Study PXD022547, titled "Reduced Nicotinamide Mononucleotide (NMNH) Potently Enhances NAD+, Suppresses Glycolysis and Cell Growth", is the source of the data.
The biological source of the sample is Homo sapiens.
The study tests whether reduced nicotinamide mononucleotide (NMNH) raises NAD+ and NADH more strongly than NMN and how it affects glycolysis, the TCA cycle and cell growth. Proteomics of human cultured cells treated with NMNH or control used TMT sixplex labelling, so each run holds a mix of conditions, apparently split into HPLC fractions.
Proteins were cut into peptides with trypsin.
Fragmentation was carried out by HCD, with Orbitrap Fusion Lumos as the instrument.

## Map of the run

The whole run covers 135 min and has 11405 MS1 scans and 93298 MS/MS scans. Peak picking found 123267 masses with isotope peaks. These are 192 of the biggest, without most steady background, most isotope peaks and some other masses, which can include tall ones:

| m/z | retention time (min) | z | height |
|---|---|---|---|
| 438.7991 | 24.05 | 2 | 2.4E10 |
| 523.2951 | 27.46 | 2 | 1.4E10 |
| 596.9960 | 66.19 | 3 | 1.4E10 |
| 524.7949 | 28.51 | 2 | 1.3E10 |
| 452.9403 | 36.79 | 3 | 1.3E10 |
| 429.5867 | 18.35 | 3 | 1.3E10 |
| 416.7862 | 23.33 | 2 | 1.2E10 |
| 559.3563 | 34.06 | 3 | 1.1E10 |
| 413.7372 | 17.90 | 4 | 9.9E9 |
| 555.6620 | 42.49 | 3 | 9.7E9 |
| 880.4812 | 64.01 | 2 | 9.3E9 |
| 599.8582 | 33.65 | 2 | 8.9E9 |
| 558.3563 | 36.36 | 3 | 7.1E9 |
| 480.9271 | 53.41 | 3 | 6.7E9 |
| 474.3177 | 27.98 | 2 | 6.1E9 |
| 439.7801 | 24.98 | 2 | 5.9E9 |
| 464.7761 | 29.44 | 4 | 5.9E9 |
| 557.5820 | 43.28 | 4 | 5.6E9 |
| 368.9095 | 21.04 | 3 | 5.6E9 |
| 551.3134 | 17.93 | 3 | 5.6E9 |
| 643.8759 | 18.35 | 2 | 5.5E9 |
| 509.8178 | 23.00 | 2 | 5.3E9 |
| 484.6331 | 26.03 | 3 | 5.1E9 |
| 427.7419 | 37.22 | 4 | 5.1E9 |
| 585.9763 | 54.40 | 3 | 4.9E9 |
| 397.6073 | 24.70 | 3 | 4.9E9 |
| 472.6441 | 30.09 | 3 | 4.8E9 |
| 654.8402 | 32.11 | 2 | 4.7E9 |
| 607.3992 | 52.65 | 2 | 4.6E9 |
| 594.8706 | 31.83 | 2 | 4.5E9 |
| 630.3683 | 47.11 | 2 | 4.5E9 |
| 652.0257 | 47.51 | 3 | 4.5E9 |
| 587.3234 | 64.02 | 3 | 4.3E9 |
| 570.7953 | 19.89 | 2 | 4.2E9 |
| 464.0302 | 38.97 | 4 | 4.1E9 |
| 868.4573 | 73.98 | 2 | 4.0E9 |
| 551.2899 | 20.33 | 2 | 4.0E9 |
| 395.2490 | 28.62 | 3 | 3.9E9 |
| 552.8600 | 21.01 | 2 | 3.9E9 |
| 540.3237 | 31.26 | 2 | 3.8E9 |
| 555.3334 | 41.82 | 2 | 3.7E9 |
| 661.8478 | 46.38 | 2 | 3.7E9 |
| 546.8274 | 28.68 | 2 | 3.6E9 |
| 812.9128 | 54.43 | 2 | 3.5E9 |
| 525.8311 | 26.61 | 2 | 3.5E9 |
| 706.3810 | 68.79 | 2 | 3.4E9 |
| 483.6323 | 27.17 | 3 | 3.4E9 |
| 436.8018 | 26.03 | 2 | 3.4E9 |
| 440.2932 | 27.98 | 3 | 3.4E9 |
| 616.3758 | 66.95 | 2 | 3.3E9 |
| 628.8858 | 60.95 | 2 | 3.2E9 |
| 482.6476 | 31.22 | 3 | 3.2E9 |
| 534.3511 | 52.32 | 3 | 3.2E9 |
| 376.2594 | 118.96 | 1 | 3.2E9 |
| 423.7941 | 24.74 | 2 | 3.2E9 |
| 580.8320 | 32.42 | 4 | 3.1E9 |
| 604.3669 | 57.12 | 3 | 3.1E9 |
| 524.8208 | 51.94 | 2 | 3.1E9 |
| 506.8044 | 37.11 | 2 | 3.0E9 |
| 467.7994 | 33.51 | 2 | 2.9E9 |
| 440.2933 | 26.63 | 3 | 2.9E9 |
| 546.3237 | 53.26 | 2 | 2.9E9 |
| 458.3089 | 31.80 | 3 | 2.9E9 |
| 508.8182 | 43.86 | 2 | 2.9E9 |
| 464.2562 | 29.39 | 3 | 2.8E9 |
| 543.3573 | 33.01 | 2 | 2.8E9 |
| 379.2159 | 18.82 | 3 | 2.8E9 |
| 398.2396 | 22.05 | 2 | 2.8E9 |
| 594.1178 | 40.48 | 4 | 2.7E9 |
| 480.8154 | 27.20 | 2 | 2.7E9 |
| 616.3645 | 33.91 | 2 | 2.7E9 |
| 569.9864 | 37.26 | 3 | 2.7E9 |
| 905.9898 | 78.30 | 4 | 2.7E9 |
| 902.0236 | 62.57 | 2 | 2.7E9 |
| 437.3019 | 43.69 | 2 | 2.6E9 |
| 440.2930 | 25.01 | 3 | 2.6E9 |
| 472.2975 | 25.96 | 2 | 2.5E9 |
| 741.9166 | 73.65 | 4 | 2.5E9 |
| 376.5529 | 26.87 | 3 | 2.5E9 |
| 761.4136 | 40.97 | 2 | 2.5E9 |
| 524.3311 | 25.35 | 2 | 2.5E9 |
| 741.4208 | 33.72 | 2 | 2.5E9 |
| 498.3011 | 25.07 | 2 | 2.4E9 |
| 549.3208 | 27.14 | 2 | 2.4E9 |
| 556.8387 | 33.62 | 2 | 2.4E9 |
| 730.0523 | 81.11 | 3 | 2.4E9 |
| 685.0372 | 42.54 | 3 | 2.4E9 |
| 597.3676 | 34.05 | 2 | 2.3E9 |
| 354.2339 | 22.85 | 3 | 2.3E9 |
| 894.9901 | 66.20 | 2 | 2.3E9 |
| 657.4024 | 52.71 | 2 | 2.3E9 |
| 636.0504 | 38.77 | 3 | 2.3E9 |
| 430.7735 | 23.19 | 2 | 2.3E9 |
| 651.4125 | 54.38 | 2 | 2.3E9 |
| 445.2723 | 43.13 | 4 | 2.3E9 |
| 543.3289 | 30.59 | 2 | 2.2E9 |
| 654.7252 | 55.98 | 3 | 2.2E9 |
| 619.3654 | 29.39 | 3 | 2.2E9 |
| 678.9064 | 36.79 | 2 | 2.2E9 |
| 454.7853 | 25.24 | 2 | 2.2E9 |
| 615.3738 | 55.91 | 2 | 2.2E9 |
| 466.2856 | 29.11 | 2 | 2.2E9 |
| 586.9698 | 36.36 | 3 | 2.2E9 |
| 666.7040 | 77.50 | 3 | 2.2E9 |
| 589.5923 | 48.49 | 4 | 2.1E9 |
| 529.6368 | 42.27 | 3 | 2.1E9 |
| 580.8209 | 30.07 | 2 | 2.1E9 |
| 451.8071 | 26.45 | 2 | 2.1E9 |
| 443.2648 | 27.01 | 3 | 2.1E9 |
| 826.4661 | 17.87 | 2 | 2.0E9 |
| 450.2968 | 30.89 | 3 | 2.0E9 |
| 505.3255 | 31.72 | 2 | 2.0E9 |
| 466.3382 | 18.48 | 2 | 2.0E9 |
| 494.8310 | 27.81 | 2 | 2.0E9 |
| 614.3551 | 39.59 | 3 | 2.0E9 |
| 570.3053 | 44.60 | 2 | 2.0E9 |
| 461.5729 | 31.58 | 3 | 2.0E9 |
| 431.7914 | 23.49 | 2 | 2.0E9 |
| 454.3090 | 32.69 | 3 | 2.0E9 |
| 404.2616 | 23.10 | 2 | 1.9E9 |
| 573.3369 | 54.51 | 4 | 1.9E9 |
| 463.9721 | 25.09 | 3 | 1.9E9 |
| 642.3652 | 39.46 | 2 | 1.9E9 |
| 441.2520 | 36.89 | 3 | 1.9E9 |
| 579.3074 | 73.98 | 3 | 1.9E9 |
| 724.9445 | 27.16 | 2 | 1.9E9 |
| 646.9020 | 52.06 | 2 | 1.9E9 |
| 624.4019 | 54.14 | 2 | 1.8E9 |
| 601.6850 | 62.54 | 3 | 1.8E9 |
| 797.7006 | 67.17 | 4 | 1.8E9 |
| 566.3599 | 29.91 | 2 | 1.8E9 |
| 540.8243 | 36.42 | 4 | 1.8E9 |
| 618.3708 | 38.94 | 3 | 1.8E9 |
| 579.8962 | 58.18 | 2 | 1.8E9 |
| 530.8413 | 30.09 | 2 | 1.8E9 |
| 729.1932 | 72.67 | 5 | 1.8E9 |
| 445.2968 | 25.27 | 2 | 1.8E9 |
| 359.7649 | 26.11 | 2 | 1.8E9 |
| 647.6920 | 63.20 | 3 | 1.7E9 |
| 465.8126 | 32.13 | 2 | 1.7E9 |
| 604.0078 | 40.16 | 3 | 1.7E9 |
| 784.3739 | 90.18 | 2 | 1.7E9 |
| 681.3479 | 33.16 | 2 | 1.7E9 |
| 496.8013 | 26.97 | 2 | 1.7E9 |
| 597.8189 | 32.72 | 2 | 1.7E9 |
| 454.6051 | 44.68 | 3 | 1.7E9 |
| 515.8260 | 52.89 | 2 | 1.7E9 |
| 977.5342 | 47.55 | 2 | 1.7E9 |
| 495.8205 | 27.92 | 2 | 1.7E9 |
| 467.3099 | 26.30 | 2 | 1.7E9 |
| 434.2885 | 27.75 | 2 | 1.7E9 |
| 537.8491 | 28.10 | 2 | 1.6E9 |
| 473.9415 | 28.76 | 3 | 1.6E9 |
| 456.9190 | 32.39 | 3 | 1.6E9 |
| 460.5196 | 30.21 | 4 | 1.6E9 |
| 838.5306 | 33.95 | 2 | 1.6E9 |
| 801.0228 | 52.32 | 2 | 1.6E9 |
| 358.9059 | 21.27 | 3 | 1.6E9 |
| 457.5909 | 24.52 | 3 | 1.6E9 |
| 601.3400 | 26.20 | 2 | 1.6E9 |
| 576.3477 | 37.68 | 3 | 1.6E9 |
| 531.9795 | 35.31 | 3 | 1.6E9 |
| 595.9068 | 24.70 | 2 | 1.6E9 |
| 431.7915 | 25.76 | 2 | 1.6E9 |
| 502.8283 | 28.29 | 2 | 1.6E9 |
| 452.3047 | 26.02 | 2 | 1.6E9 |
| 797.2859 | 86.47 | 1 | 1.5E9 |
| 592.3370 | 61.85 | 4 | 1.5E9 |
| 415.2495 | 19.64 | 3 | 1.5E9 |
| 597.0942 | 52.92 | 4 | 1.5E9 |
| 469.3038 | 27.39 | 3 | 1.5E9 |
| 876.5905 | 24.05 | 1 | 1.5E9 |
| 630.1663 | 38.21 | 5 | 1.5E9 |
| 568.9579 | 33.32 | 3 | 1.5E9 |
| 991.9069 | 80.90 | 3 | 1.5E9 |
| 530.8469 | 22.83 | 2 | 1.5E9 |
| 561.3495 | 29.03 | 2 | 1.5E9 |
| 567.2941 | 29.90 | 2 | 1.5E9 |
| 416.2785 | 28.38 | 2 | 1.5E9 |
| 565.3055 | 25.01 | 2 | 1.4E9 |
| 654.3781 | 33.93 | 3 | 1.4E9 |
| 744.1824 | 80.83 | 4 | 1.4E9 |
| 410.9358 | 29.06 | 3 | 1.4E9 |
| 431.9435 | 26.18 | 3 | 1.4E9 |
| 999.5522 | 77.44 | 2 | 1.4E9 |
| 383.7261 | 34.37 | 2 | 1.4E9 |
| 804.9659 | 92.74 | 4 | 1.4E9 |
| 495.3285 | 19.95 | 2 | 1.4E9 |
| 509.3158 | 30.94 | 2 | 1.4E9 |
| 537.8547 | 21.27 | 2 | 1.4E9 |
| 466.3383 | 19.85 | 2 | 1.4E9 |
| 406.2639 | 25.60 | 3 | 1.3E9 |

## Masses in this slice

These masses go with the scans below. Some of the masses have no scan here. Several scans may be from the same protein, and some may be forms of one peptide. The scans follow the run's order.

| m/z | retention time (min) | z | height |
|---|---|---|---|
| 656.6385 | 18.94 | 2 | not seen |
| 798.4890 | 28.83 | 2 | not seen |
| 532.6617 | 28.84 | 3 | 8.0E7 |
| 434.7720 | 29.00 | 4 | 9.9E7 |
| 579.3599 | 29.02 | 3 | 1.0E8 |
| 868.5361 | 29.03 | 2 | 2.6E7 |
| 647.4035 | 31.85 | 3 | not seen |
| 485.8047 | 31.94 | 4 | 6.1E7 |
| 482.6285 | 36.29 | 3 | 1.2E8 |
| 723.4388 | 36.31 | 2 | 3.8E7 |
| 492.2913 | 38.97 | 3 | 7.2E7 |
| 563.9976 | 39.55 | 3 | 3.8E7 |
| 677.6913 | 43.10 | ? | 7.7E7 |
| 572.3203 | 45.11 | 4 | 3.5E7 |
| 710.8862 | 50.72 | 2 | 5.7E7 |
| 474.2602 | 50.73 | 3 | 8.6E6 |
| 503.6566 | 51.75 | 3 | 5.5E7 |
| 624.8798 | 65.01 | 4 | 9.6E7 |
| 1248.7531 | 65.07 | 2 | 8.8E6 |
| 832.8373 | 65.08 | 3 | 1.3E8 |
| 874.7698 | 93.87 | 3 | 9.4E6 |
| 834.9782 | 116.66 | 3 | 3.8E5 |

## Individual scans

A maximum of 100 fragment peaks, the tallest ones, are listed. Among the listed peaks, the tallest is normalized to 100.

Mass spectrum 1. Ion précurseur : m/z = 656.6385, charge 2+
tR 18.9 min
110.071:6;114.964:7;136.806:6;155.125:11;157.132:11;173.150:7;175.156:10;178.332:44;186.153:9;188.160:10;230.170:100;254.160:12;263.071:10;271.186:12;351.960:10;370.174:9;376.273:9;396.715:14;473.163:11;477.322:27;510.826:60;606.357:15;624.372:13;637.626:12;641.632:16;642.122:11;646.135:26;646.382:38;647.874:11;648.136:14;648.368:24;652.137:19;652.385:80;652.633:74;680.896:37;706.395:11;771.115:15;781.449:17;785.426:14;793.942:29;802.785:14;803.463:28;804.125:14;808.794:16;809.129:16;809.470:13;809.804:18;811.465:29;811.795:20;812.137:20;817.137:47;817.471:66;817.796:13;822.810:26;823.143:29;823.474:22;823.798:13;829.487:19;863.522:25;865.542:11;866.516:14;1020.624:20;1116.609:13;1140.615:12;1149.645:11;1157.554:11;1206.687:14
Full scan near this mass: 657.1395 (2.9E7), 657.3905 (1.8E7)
Best hit: unknown

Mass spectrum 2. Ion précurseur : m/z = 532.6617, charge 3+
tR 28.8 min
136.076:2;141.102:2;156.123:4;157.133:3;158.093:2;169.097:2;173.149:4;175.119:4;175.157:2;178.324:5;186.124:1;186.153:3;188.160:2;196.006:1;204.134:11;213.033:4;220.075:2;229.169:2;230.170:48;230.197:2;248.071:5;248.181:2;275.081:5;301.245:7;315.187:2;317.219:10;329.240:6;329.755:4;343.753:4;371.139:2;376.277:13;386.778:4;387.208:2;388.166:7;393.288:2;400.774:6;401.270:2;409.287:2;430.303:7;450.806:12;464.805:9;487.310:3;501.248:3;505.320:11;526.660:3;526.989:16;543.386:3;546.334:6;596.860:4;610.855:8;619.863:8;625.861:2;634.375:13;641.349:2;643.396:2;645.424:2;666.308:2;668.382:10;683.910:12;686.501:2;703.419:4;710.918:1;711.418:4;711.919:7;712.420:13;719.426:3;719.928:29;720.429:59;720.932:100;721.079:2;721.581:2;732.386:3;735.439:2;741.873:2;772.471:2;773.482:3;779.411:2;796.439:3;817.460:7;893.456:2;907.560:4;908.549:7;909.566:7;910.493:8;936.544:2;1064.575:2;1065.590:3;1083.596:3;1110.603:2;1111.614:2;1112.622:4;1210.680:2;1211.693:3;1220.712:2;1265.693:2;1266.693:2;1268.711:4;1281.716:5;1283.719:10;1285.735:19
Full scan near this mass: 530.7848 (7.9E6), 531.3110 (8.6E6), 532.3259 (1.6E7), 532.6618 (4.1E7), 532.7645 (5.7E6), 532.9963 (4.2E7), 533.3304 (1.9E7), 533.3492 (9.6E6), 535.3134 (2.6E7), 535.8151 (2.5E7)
Best hit: (tmt)-VK(tmt)NQYEK(tmt) (0.99)
From: Eukaryotic translation initiation factor 5B (EIF5B, O60841)
Ion assignments: y1 at 376.277, y2 at 505.320, y3 at 668.382, y4 at 796.439, y5 at 910.493, y6++ at 634.375, b1 at 329.240, b2 at 686.501, b2++ at 343.753, b3++ at 400.774, b4++ at 464.805, b5++ at 546.334, b6 at 1220.712, b6++ at 610.855, y2-H2O at 487.310, y4-NH3 at 779.411, y5-NH3 at 893.456, y6-NH3++ at 625.861, a1 at 301.245, parent-H2O+++ at 526.660, parent-NH3+++ at 526.989, imm(Y) at 136.076, tag ion at 230.170

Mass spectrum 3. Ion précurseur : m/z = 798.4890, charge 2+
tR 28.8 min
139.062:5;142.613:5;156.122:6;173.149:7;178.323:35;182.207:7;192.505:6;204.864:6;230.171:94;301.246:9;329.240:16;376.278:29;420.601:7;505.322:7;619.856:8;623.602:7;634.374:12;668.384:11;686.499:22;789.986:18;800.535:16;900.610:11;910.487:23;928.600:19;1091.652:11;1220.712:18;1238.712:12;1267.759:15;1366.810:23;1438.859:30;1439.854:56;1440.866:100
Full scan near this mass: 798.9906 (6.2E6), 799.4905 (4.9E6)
Same neutral mass as scan 2, at another charge and at about the same time. The peaks in common include that scan's b1, b2, b6, y1, y2, y3, y5 and y6++.
Best hit: (tmt)-VK(tmt)NQYEK(tmt) (0.99)
From: Eukaryotic translation initiation factor 5B (EIF5B, O60841)
Ion assignments: y1 at 376.278, y2 at 505.322, y3 at 668.384, y5 at 910.487, y6 at 1267.759, y6++ at 634.374, b1 at 329.240, b2 at 686.499, b3 at 800.535, b4 at 928.600, b5 at 1091.652, b6 at 1220.712, a1 at 301.246, a4 at 900.610, parent-NH3++ at 789.986, tag ion at 230.171

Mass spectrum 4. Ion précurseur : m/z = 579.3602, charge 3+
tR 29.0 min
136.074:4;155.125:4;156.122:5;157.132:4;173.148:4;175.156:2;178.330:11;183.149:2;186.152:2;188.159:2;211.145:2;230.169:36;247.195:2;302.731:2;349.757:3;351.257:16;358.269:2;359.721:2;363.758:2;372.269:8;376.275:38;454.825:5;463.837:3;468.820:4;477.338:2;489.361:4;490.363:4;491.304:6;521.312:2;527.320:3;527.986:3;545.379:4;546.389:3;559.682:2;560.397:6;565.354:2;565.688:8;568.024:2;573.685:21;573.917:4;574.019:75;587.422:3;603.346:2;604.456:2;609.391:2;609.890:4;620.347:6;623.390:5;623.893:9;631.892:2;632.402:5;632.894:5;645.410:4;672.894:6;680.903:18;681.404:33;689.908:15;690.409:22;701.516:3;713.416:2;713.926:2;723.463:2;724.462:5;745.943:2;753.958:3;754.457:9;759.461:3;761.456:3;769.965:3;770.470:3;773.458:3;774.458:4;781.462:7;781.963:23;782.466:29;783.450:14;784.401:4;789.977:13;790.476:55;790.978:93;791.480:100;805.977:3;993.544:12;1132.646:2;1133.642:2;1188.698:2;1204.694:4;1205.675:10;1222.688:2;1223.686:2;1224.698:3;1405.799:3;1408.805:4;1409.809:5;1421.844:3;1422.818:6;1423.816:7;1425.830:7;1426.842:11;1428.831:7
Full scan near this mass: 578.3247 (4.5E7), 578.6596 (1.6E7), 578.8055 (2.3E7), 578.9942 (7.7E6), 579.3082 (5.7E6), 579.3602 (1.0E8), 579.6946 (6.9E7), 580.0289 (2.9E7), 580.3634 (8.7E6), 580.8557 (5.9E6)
Best hit: (tmt)-K(tmt)RPIYEDK(tmt) (0.90)
From: Eukaryotic translation initiation factor 5B (EIF5B, O60841)
Ion assignments: y1 at 376.275, y2 at 491.304, y3 at 620.347, y6 at 993.544, b1 at 587.422, b2++ at 372.269, b4++ at 477.338, b6++ at 623.390, b7++ at 680.903, b2-NH3++ at 363.758, b4-NH3++ at 468.820, parent-NH3+++ at 573.685, imm(Y) at 136.074, tag ion at 230.169

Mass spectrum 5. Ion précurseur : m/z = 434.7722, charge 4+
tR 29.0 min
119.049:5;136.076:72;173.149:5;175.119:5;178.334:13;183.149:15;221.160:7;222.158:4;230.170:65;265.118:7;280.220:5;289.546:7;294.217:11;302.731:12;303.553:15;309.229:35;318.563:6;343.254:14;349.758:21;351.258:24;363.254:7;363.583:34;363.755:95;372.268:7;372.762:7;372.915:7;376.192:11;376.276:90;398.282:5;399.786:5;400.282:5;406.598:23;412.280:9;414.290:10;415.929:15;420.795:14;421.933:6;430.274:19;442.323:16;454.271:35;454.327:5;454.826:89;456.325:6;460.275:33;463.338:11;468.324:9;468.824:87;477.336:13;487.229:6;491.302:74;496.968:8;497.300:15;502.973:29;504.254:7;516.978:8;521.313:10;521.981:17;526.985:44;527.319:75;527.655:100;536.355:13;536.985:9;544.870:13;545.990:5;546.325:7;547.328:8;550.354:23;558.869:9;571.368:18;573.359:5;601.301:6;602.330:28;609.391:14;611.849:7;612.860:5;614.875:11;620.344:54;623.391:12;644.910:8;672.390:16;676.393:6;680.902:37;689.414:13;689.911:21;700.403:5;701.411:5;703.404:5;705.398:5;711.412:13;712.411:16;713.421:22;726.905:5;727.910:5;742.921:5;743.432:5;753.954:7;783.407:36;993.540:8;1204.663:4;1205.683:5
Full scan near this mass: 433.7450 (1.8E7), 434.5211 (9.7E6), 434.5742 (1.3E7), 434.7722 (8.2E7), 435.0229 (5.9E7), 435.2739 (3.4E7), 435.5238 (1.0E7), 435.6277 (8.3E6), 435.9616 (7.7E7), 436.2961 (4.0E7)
The same neutral mass as scan 4, in a different charge state and at about the same time. The peaks in common include that scan's b2++, b4++, b6++, b7++, y1, y2, y3 and y6.
Best hit: (tmt)-K(tmt)RPIYEDK(tmt) (0.99)
From: Eukaryotic translation initiation factor 5B (EIF5B, O60841)
Ion assignments: y1 at 376.276, y2 at 491.302, y3 at 620.344, y4 at 783.407, y6 at 993.540, b1++ at 294.217, b2++ at 372.268, b3++ at 420.795, b4++ at 477.336, b4+++ at 318.563, b5++ at 558.869, b5+++ at 372.915, b6++ at 623.391, b6+++ at 415.929, b7++ at 680.902, b7+++ at 454.271, y3-H2O at 602.330, b2-NH3++ at 363.755, b3-NH3++ at 412.280, b4-NH3++ at 468.824, b5-NH3++ at 550.354, b6-NH3++ at 614.875, b7-NH3++ at 672.390, imm(Y) at 136.076, tag ion at 230.170

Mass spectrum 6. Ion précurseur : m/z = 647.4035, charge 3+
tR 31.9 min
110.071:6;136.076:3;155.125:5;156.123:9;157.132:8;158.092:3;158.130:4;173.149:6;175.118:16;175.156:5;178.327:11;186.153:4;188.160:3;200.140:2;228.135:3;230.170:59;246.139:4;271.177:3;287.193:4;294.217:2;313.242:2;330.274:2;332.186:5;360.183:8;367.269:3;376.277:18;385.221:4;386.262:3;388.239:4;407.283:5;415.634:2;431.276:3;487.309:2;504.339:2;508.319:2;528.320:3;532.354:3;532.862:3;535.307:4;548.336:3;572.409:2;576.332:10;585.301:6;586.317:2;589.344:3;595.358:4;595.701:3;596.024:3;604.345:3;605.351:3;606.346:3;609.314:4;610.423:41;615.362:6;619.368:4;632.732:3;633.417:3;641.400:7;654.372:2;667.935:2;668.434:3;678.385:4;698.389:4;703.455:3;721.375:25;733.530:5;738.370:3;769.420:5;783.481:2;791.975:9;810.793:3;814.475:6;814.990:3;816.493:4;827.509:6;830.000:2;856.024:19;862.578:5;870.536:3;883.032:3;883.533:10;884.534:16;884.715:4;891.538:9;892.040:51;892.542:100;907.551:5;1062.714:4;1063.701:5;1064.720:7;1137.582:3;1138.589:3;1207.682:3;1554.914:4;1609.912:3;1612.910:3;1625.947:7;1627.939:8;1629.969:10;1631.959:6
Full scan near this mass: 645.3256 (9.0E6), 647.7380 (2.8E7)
Best hit: (tmt)-GTFADK(tmt)EK(tmt)K(tmt) (0.99)
From: U2 small nuclear ribonucleoprotein B'' (SNRPB2, P08579)
Ion assignments: y1 at 376.277, y2 at 733.530, y2++ at 367.269, y3 at 862.578, y4++ at 610.423, y5++ at 667.935, y6++ at 703.455, y8++ at 827.509, b1 at 287.193, b2 at 388.239, b3 at 535.307, b4 at 606.346, b5 at 721.375, b7 at 1207.682, b7++ at 604.345, parent-H2O+++ at 641.400, tag ion at 230.170, y5++ 13C at 668.434

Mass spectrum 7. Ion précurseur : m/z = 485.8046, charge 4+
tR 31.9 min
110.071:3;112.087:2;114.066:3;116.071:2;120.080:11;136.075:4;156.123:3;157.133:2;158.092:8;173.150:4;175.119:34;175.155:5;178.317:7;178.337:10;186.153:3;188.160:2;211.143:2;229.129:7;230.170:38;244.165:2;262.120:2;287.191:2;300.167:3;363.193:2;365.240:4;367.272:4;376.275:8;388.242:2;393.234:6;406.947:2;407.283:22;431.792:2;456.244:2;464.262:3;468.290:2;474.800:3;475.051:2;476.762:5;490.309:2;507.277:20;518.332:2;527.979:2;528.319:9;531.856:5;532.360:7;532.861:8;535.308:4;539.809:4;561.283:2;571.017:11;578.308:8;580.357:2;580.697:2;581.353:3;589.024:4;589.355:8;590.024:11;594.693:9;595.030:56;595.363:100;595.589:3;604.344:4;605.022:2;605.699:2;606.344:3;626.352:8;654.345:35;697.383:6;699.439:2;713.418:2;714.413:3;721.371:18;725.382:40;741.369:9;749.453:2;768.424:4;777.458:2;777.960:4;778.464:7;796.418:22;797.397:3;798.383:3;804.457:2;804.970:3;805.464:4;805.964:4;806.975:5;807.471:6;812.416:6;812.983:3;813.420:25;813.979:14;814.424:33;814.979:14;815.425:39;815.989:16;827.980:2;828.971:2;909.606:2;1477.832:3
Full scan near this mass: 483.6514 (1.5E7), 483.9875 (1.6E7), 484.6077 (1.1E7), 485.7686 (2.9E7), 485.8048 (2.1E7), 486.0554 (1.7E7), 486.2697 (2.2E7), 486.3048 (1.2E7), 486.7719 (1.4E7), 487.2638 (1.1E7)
The same neutral mass as scan 6, at another charge and at about the same time. Recurring here: scan 6's b1, b2, b3, b4, b5, b7++, y1 and y2++.
Best hit: (tmt)-GTFADK(tmt)EK(tmt)K(tmt) (0.90)
From: U2 small nuclear ribonucleoprotein B'' (SNRPB2, P08579)
Ion assignments: y1 at 376.275, y2++ at 367.272, y3++ at 431.792, y4+++ at 407.283, y7+++ at 518.332, b1 at 287.191, b2 at 388.242, b3 at 535.308, b4 at 606.344, b5 at 721.371, b6++ at 539.809, b7++ at 604.344, imm(F) at 120.080, tag ion at 230.170

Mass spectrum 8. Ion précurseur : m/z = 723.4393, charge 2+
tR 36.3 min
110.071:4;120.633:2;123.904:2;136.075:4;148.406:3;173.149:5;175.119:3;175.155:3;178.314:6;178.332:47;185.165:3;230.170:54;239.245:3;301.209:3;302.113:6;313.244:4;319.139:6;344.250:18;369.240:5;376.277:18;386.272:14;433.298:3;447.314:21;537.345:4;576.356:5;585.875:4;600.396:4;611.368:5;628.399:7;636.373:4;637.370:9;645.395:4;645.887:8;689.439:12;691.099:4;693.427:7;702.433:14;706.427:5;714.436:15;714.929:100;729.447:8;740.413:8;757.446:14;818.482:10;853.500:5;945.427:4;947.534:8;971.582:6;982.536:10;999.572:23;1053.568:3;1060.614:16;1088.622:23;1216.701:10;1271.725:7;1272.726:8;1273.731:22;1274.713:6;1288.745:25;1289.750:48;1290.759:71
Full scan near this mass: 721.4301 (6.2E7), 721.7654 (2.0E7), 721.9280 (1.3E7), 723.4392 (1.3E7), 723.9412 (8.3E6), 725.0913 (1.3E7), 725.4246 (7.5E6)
Best hit: (tmt)-RLEELEAK(tmt) (0.99)
From: Eukaryotic translation initiation factor 5B (EIF5B, O60841)
Ion assignments: y1 at 376.277, y2 at 447.314, y3 at 576.356, y4 at 689.439, y5 at 818.482, y6 at 947.534, y7 at 1060.614, b1 at 386.272, b3 at 628.399, b4 at 757.446, b6 at 999.572, b3-NH3 at 611.368, b4-NH3 at 740.413, b5-NH3 at 853.500, b6-NH3 at 982.536, b7-NH3 at 1053.568, a3 at 600.396, a4 at 729.447, parent-H2O++ at 714.436, parent-NH3++ at 714.929, tag ion at 230.170

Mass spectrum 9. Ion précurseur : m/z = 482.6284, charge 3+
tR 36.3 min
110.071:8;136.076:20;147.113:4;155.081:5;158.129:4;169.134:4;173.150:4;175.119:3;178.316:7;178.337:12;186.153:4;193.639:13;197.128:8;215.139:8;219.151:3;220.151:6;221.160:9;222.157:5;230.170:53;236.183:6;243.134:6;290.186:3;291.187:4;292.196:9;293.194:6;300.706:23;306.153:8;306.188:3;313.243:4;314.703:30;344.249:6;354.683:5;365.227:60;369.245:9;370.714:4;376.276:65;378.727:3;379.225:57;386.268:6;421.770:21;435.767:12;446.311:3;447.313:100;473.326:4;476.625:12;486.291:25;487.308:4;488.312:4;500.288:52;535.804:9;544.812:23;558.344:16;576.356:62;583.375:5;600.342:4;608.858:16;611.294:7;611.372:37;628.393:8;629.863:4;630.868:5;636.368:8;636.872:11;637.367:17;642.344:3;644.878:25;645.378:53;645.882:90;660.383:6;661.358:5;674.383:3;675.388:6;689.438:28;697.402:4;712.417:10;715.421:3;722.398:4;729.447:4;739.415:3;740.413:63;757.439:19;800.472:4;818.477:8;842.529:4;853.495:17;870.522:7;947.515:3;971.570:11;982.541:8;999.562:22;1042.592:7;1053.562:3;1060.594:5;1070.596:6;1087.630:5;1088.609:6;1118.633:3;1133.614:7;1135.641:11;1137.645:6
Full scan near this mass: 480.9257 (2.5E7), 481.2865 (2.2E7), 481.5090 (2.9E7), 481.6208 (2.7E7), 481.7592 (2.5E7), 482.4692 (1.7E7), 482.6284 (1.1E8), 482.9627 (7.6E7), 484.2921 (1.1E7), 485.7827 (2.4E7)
The same neutral mass as scan 8, in a different charge state and at about the same time. Shared peaks include that scan's b6, y1, y2, y3, y4, y5, y6 and y7.
Best hit: (tmt)-RLEELEAK(tmt) (0.99)
From: Eukaryotic translation initiation factor 5B (EIF5B, O60841)
Ion assignments: y1 at 376.276, y2 at 447.313, y3 at 576.356, y4 at 689.438, y5 at 818.477, y6 at 947.515, y7 at 1060.594, b1 at 386.268, b1++ at 193.639, b3 at 628.393, b3++ at 314.703, b4 at 757.439, b4++ at 379.225, b5 at 870.522, b5++ at 435.767, b6 at 999.562, b6++ at 500.288, b7 at 1070.596, b7++ at 535.804, y3-H2O at 558.344, y5-H2O at 800.472, y7-H2O at 1042.592, b3-NH3 at 611.372, b3-NH3++ at 306.188, b4-NH3 at 740.413, b4-NH3++ at 370.714, b5-NH3 at 853.495, b6-NH3 at 982.541, b7-NH3 at 1053.562, a4 at 729.447, a5 at 842.529, a6 at 971.570, parent-H2O+++ at 476.625, int(LE-CO) at 215.139, int(LE) at 243.134, tag ion at 230.170

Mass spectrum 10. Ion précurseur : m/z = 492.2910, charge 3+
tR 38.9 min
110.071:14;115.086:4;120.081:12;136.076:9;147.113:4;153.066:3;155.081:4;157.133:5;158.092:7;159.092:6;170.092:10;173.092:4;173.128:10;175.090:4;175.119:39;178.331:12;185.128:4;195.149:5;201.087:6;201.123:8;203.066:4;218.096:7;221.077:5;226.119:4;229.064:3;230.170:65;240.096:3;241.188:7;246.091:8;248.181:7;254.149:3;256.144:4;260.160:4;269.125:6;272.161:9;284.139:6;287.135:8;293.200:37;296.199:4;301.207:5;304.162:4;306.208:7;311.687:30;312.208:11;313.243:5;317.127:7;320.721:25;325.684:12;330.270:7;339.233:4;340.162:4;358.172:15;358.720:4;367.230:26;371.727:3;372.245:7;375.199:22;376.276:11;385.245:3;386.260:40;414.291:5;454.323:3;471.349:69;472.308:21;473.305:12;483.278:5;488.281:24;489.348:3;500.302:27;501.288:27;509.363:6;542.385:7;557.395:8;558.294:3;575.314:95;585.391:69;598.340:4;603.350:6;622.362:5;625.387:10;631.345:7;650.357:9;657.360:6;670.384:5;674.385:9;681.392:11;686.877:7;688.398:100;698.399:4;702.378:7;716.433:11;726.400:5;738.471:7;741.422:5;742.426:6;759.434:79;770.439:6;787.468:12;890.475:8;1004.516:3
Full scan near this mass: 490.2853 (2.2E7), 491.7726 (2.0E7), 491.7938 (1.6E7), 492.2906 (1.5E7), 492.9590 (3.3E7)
Best hit: LK(tmt)NMALSIAER (0.99)
From: Nuclear pore complex protein Nup93 (NUP93, Q8N1F7)
Ion assignments: y1 at 175.119, y2 at 304.162, y3 at 375.199, y4 at 488.281, y5 at 575.314, y6 at 688.398, y7 at 759.434, y8 at 890.475, y9 at 1004.516, y10++ at 681.392, b2 at 471.349, b3 at 585.391, b3++ at 293.200, b4 at 716.433, b4++ at 358.720, b5 at 787.468, y1-NH3 at 158.092, y2-NH3 at 287.135, y3-NH3 at 358.172, y5-NH3 at 558.294, y6-H2O at 670.384, y7-H2O at 741.422, b2-NH3 at 454.323, b5-NH3 at 770.439, a3 at 557.395, int(AL-CO) at 157.133, int(AE-CO) at 173.092, int(LS-CO) at 173.128, int(AL) at 185.128, int(AE) at 201.087, int(LS) at 201.123, int(NM-CO) at 218.096, int(NM) at 246.091, int(ALS-H2O) at 254.149, int(ALS) at 272.161, int(NMA) at 317.127, int(ALSI) at 385.245, int(K(tmt)N) at 472.308, int(K(tmt)NM) at 603.350, int(K(tmt)NMA) at 674.385, tag ion at 230.170

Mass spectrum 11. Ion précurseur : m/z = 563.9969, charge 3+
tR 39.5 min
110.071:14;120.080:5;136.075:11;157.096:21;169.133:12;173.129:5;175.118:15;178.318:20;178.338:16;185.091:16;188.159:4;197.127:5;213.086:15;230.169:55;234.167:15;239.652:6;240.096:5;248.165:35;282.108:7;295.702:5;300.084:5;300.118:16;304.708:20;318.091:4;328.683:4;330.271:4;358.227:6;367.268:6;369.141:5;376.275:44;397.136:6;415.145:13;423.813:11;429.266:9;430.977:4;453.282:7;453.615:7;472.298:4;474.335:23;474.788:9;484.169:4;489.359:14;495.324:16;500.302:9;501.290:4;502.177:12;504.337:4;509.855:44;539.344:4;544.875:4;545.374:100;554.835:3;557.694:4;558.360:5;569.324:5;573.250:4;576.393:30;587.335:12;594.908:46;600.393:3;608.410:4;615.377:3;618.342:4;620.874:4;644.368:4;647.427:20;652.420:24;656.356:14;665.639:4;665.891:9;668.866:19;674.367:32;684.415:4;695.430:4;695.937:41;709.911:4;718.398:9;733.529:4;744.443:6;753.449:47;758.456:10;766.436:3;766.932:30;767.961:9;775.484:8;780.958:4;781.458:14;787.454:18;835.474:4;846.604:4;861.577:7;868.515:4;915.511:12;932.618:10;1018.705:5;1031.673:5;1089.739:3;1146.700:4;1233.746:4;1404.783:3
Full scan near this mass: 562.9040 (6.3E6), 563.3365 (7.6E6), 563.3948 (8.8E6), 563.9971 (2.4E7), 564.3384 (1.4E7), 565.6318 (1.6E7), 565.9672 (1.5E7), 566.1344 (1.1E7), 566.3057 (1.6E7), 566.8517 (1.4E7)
Best hit: SPDSDVAATLK(tmt)K(tmt) (0.99)
From: Eukaryotic translation initiation factor 5B (EIF5B, O60841)
Ion assignments: y1 at 376.275, y2 at 733.529, y2++ at 367.268, y3++ at 423.813, y4++ at 474.335, y5 at 1018.705, y5++ at 509.855, y6 at 1089.739, y6++ at 545.374, y7++ at 594.908, y8++ at 652.420, y9++ at 695.937, y10++ at 753.449, b2 at 185.091, b3 at 300.118, b5 at 502.177, y10-H2O++ at 744.443, b3-H2O at 282.108, b4-H2O at 369.141, b5-H2O at 484.169, a2 at 157.096, int(DSD-H2O) at 300.084, int(DSD) at 318.091, int(PDSD) at 415.145, tag ion at 230.169

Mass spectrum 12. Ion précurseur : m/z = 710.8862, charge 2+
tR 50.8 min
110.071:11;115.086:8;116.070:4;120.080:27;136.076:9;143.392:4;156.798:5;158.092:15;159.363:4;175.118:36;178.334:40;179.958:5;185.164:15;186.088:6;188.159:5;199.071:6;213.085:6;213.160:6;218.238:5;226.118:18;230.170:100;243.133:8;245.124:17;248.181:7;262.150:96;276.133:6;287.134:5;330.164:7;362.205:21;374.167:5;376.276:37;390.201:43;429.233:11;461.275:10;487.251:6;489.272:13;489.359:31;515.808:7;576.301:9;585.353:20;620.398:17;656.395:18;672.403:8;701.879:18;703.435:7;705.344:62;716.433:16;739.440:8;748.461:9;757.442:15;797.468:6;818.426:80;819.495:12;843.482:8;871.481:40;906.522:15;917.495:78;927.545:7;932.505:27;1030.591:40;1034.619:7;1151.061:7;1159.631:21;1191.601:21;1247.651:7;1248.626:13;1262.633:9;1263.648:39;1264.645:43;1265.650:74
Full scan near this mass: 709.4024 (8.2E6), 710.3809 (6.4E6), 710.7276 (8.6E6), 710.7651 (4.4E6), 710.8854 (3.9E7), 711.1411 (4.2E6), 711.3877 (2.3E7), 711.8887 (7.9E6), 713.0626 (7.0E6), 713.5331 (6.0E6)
Best hit: (tmt)-C(cam)VSELVIESR (0.99)
From: Nuclear pore complex protein Nup93 (NUP93, Q8N1F7)
Ion assignments: y1 at 175.118, y2 at 262.150, y6 at 716.433, y8 at 932.505, b1 at 390.201, b2 at 489.272, b3 at 576.301, b4 at 705.344, b5 at 818.426, b6 at 917.495, b7 at 1030.591, b8 at 1159.631, y1-NH3 at 158.092, y2-NH3 at 245.124, y3-NH3 at 374.167, y4-NH3 at 487.251, a1 at 362.205, a2 at 461.275, parent-H2O++ at 701.879, int(LV-CO) at 185.164, int(LV) at 213.160, int(EL) at 243.133, int(SEL) at 330.164, int(VSEL) at 429.233, tag ion at 230.170

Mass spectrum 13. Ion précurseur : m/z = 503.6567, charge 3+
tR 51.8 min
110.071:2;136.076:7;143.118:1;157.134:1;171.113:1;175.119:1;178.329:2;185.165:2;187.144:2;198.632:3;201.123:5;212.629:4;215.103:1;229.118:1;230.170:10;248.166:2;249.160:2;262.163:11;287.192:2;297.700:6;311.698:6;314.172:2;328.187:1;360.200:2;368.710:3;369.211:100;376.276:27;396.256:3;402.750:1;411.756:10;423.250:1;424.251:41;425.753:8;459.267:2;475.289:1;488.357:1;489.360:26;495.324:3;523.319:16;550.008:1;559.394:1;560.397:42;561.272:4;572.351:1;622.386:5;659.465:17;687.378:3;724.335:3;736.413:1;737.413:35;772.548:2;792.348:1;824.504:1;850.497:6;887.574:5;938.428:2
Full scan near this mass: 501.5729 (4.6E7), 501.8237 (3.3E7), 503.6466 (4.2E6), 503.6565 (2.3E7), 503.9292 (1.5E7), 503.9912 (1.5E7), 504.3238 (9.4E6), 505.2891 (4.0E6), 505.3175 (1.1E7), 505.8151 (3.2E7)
Best hit: (tmt)-GHVVDIVALK(tmt) (0.99)
From: U2 small nuclear ribonucleoprotein B'' (SNRPB2, P08579)
Ion assignments: y1 at 376.276, y2 at 489.360, y3 at 560.397, y4 at 659.465, y5 at 772.548, y6 at 887.574, b1 at 287.192, b2 at 424.251, b2++ at 212.629, b3 at 523.319, b3++ at 262.163, b4 at 622.386, b4++ at 311.698, b5 at 737.413, b5++ at 369.211, b6 at 850.497, b6++ at 425.753, b7++ at 475.289, a2 at 396.256, a3 at 495.324, int(VA-CO) at 143.118, int(VA) at 171.113, int(DI-CO) at 201.123, int(VD) at 215.103, int(DI) at 229.118, int(VVD) at 314.172, int(VDI) at 328.187, imm(H) at 110.071, tag ion at 230.170

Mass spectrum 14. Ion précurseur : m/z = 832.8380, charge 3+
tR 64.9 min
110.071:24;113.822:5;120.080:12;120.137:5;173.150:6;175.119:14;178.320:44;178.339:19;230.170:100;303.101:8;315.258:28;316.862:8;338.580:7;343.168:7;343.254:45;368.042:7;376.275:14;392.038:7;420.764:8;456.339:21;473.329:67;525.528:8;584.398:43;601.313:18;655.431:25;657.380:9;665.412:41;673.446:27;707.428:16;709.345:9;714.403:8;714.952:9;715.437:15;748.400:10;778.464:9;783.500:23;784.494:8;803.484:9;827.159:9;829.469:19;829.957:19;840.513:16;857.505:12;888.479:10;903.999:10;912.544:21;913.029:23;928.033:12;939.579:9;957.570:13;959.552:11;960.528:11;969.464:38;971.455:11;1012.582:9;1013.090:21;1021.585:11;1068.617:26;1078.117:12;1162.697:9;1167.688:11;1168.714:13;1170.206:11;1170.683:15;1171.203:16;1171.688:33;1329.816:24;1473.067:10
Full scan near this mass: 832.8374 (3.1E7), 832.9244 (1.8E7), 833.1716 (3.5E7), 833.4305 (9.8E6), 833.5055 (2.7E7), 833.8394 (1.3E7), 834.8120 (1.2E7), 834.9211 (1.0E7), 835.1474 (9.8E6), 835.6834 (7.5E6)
Best hit: (tmt)-LLQAQGVEVPSK(tmt)DSLPK(tmt) (0.99)
From: Eukaryotic translation initiation factor 5B (EIF5B, O60841)
Ion assignments: y1 at 376.275, y2 at 473.329, y4 at 673.446, y8 at 1329.816, y8++ at 665.412, y9++ at 714.952, y12++ at 857.505, b1 at 343.254, b2 at 456.339, b3 at 584.398, b4 at 655.431, b5 at 783.500, b6 at 840.513, b7 at 939.579, b8 at 1068.617, b9 at 1167.688, b13++ at 912.544, b15++ at 1012.582, y13-NH3++ at 913.029, a1 at 315.258, parent-NH3+++ at 827.159, int(PSK(tmt)D) at 657.380, tag ion at 230.170, b15++ 13C at 1013.090

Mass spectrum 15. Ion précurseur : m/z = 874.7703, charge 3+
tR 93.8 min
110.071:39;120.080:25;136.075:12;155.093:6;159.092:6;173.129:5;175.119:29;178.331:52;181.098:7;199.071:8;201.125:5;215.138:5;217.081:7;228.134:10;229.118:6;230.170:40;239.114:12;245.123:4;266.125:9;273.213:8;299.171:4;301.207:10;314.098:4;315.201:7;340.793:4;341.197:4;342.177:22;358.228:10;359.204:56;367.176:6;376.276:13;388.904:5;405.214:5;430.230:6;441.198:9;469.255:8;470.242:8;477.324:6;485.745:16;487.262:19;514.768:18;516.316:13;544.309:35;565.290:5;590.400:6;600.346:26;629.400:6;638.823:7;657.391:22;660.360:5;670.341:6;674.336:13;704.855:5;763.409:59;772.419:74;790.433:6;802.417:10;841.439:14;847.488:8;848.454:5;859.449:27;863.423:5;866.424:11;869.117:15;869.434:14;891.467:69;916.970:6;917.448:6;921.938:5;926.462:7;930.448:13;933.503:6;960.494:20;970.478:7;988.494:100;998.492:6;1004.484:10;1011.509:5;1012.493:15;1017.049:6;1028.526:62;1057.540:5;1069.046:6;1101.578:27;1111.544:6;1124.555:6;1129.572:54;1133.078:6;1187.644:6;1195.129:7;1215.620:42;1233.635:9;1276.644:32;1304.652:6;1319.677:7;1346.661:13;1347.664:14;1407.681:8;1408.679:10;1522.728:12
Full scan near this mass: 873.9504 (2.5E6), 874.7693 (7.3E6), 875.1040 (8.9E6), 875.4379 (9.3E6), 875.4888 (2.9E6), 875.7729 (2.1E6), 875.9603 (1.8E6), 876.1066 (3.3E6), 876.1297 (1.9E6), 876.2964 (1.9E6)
Best hit: (tmt)-AGWLDSELNMFTHQYLQPSR (0.99)
From: Mitofusin-2 (MFN2, O95140)
Ion assignments: y1 at 175.119, y3 at 359.204, y4 at 487.262, y5 at 600.346, y6 at 763.409, y7 at 891.467, y8 at 1028.526, y8++ at 514.768, y9 at 1129.572, y9++ at 565.290, y10 at 1276.644, y10++ at 638.823, y11 at 1407.681, b1 at 301.207, b2 at 358.228, b3 at 544.309, b4 at 657.391, b5 at 772.419, b6 at 859.449, b7 at 988.494, b8 at 1101.578, b9 at 1215.620, b10 at 1346.661, b13++ at 866.424, b14++ at 930.448, y2-NH3 at 245.123, y3-H2O at 341.197, y3-NH3 at 342.177, y4-H2O at 469.255, y8-NH3 at 1011.509, b6-H2O at 841.439, b7-H2O at 970.478, b14-NH3++ at 921.938, a1 at 273.213, a3 at 516.316, a4 at 629.400, a7 at 960.494, int(SE-H2O) at 199.071, int(LD-CO) at 201.125, int(SE) at 217.081, int(LN) at 228.134, int(LD) at 229.118, int(TH) at 239.114, int(HQ) at 266.125, int(QYL) at 405.214, imm(H) at 110.071, imm(F) at 120.080, imm(Y) at 136.075, imm(W) at 159.092, tag ion at 230.170, b10 13C at 1347.664, y11 13C at 1408.679

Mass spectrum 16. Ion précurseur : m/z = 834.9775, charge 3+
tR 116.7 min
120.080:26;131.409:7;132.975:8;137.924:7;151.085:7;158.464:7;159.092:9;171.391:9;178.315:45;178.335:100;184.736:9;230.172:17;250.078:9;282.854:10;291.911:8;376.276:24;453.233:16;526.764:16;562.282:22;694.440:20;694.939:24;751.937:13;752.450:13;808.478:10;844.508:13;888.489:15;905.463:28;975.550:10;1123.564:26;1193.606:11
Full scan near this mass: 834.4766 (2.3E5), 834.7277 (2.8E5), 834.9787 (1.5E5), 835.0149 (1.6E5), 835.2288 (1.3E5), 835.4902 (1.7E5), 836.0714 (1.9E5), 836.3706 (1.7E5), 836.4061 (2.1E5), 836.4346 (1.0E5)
Best hit: no reliable match

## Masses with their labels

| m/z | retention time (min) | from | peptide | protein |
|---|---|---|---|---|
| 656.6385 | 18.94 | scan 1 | unknown | - |
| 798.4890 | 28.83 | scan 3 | (tmt)-VK(tmt)NQYEK(tmt) | EIF5B |
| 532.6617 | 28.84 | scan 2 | (tmt)-VK(tmt)NQYEK(tmt) | EIF5B |
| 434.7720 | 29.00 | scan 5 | (tmt)-K(tmt)RPIYEDK(tmt) | EIF5B |
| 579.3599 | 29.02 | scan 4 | (tmt)-K(tmt)RPIYEDK(tmt) | EIF5B |
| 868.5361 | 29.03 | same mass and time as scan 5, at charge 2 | (tmt)-K(tmt)RPIYEDK(tmt) | EIF5B |
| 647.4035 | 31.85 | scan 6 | (tmt)-GTFADK(tmt)EK(tmt)K(tmt) | SNRPB2 |
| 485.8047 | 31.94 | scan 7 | (tmt)-GTFADK(tmt)EK(tmt)K(tmt) | SNRPB2 |
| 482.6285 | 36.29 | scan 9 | (tmt)-RLEELEAK(tmt) | EIF5B |
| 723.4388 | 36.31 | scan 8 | (tmt)-RLEELEAK(tmt) | EIF5B |
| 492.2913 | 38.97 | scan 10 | LK(tmt)NMALSIAER | NUP93 |
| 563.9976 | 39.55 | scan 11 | SPDSDVAATLK(tmt)K(tmt) | EIF5B |
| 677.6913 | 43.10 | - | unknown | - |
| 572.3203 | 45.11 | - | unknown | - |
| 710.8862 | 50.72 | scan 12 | (tmt)-C(cam)VSELVIESR | NUP93 |
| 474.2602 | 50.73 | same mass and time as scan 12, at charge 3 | (tmt)-C(cam)VSELVIESR | NUP93 |
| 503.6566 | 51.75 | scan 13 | (tmt)-GHVVDIVALK(tmt) | SNRPB2 |
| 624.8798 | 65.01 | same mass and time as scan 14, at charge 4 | (tmt)-LLQAQGVEVPSK(tmt)DSLPK(tmt) | EIF5B |
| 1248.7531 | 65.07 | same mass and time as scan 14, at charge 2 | (tmt)-LLQAQGVEVPSK(tmt)DSLPK(tmt) | EIF5B |
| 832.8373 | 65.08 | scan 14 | (tmt)-LLQAQGVEVPSK(tmt)DSLPK(tmt) | EIF5B |
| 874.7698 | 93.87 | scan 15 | (tmt)-AGWLDSELNMFTHQYLQPSR | MFN2 |
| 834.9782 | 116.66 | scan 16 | unknown | - |

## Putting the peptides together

- Scans 2, 3, 4, 5, 8, 9, 11 and 14: 5 peptides of Eukaryotic translation initiation factor 5B (EIF5B, O60841). These scans cover residues 368-375, 425-449, 767-778 and 915-921 of its 1220 residues.
- Scans 6, 7 and 13: 2 peptides of U2 small nuclear ribonucleoprotein B'' (SNRPB2, P08579). These scans cover residues 35-44 and 96-104 of its 225 residues.
- Scans 10 and 12: 2 peptides of Nuclear pore complex protein Nup93 (NUP93, Q8N1F7). These scans cover residues 569-578 and 663-673 of its 819 residues.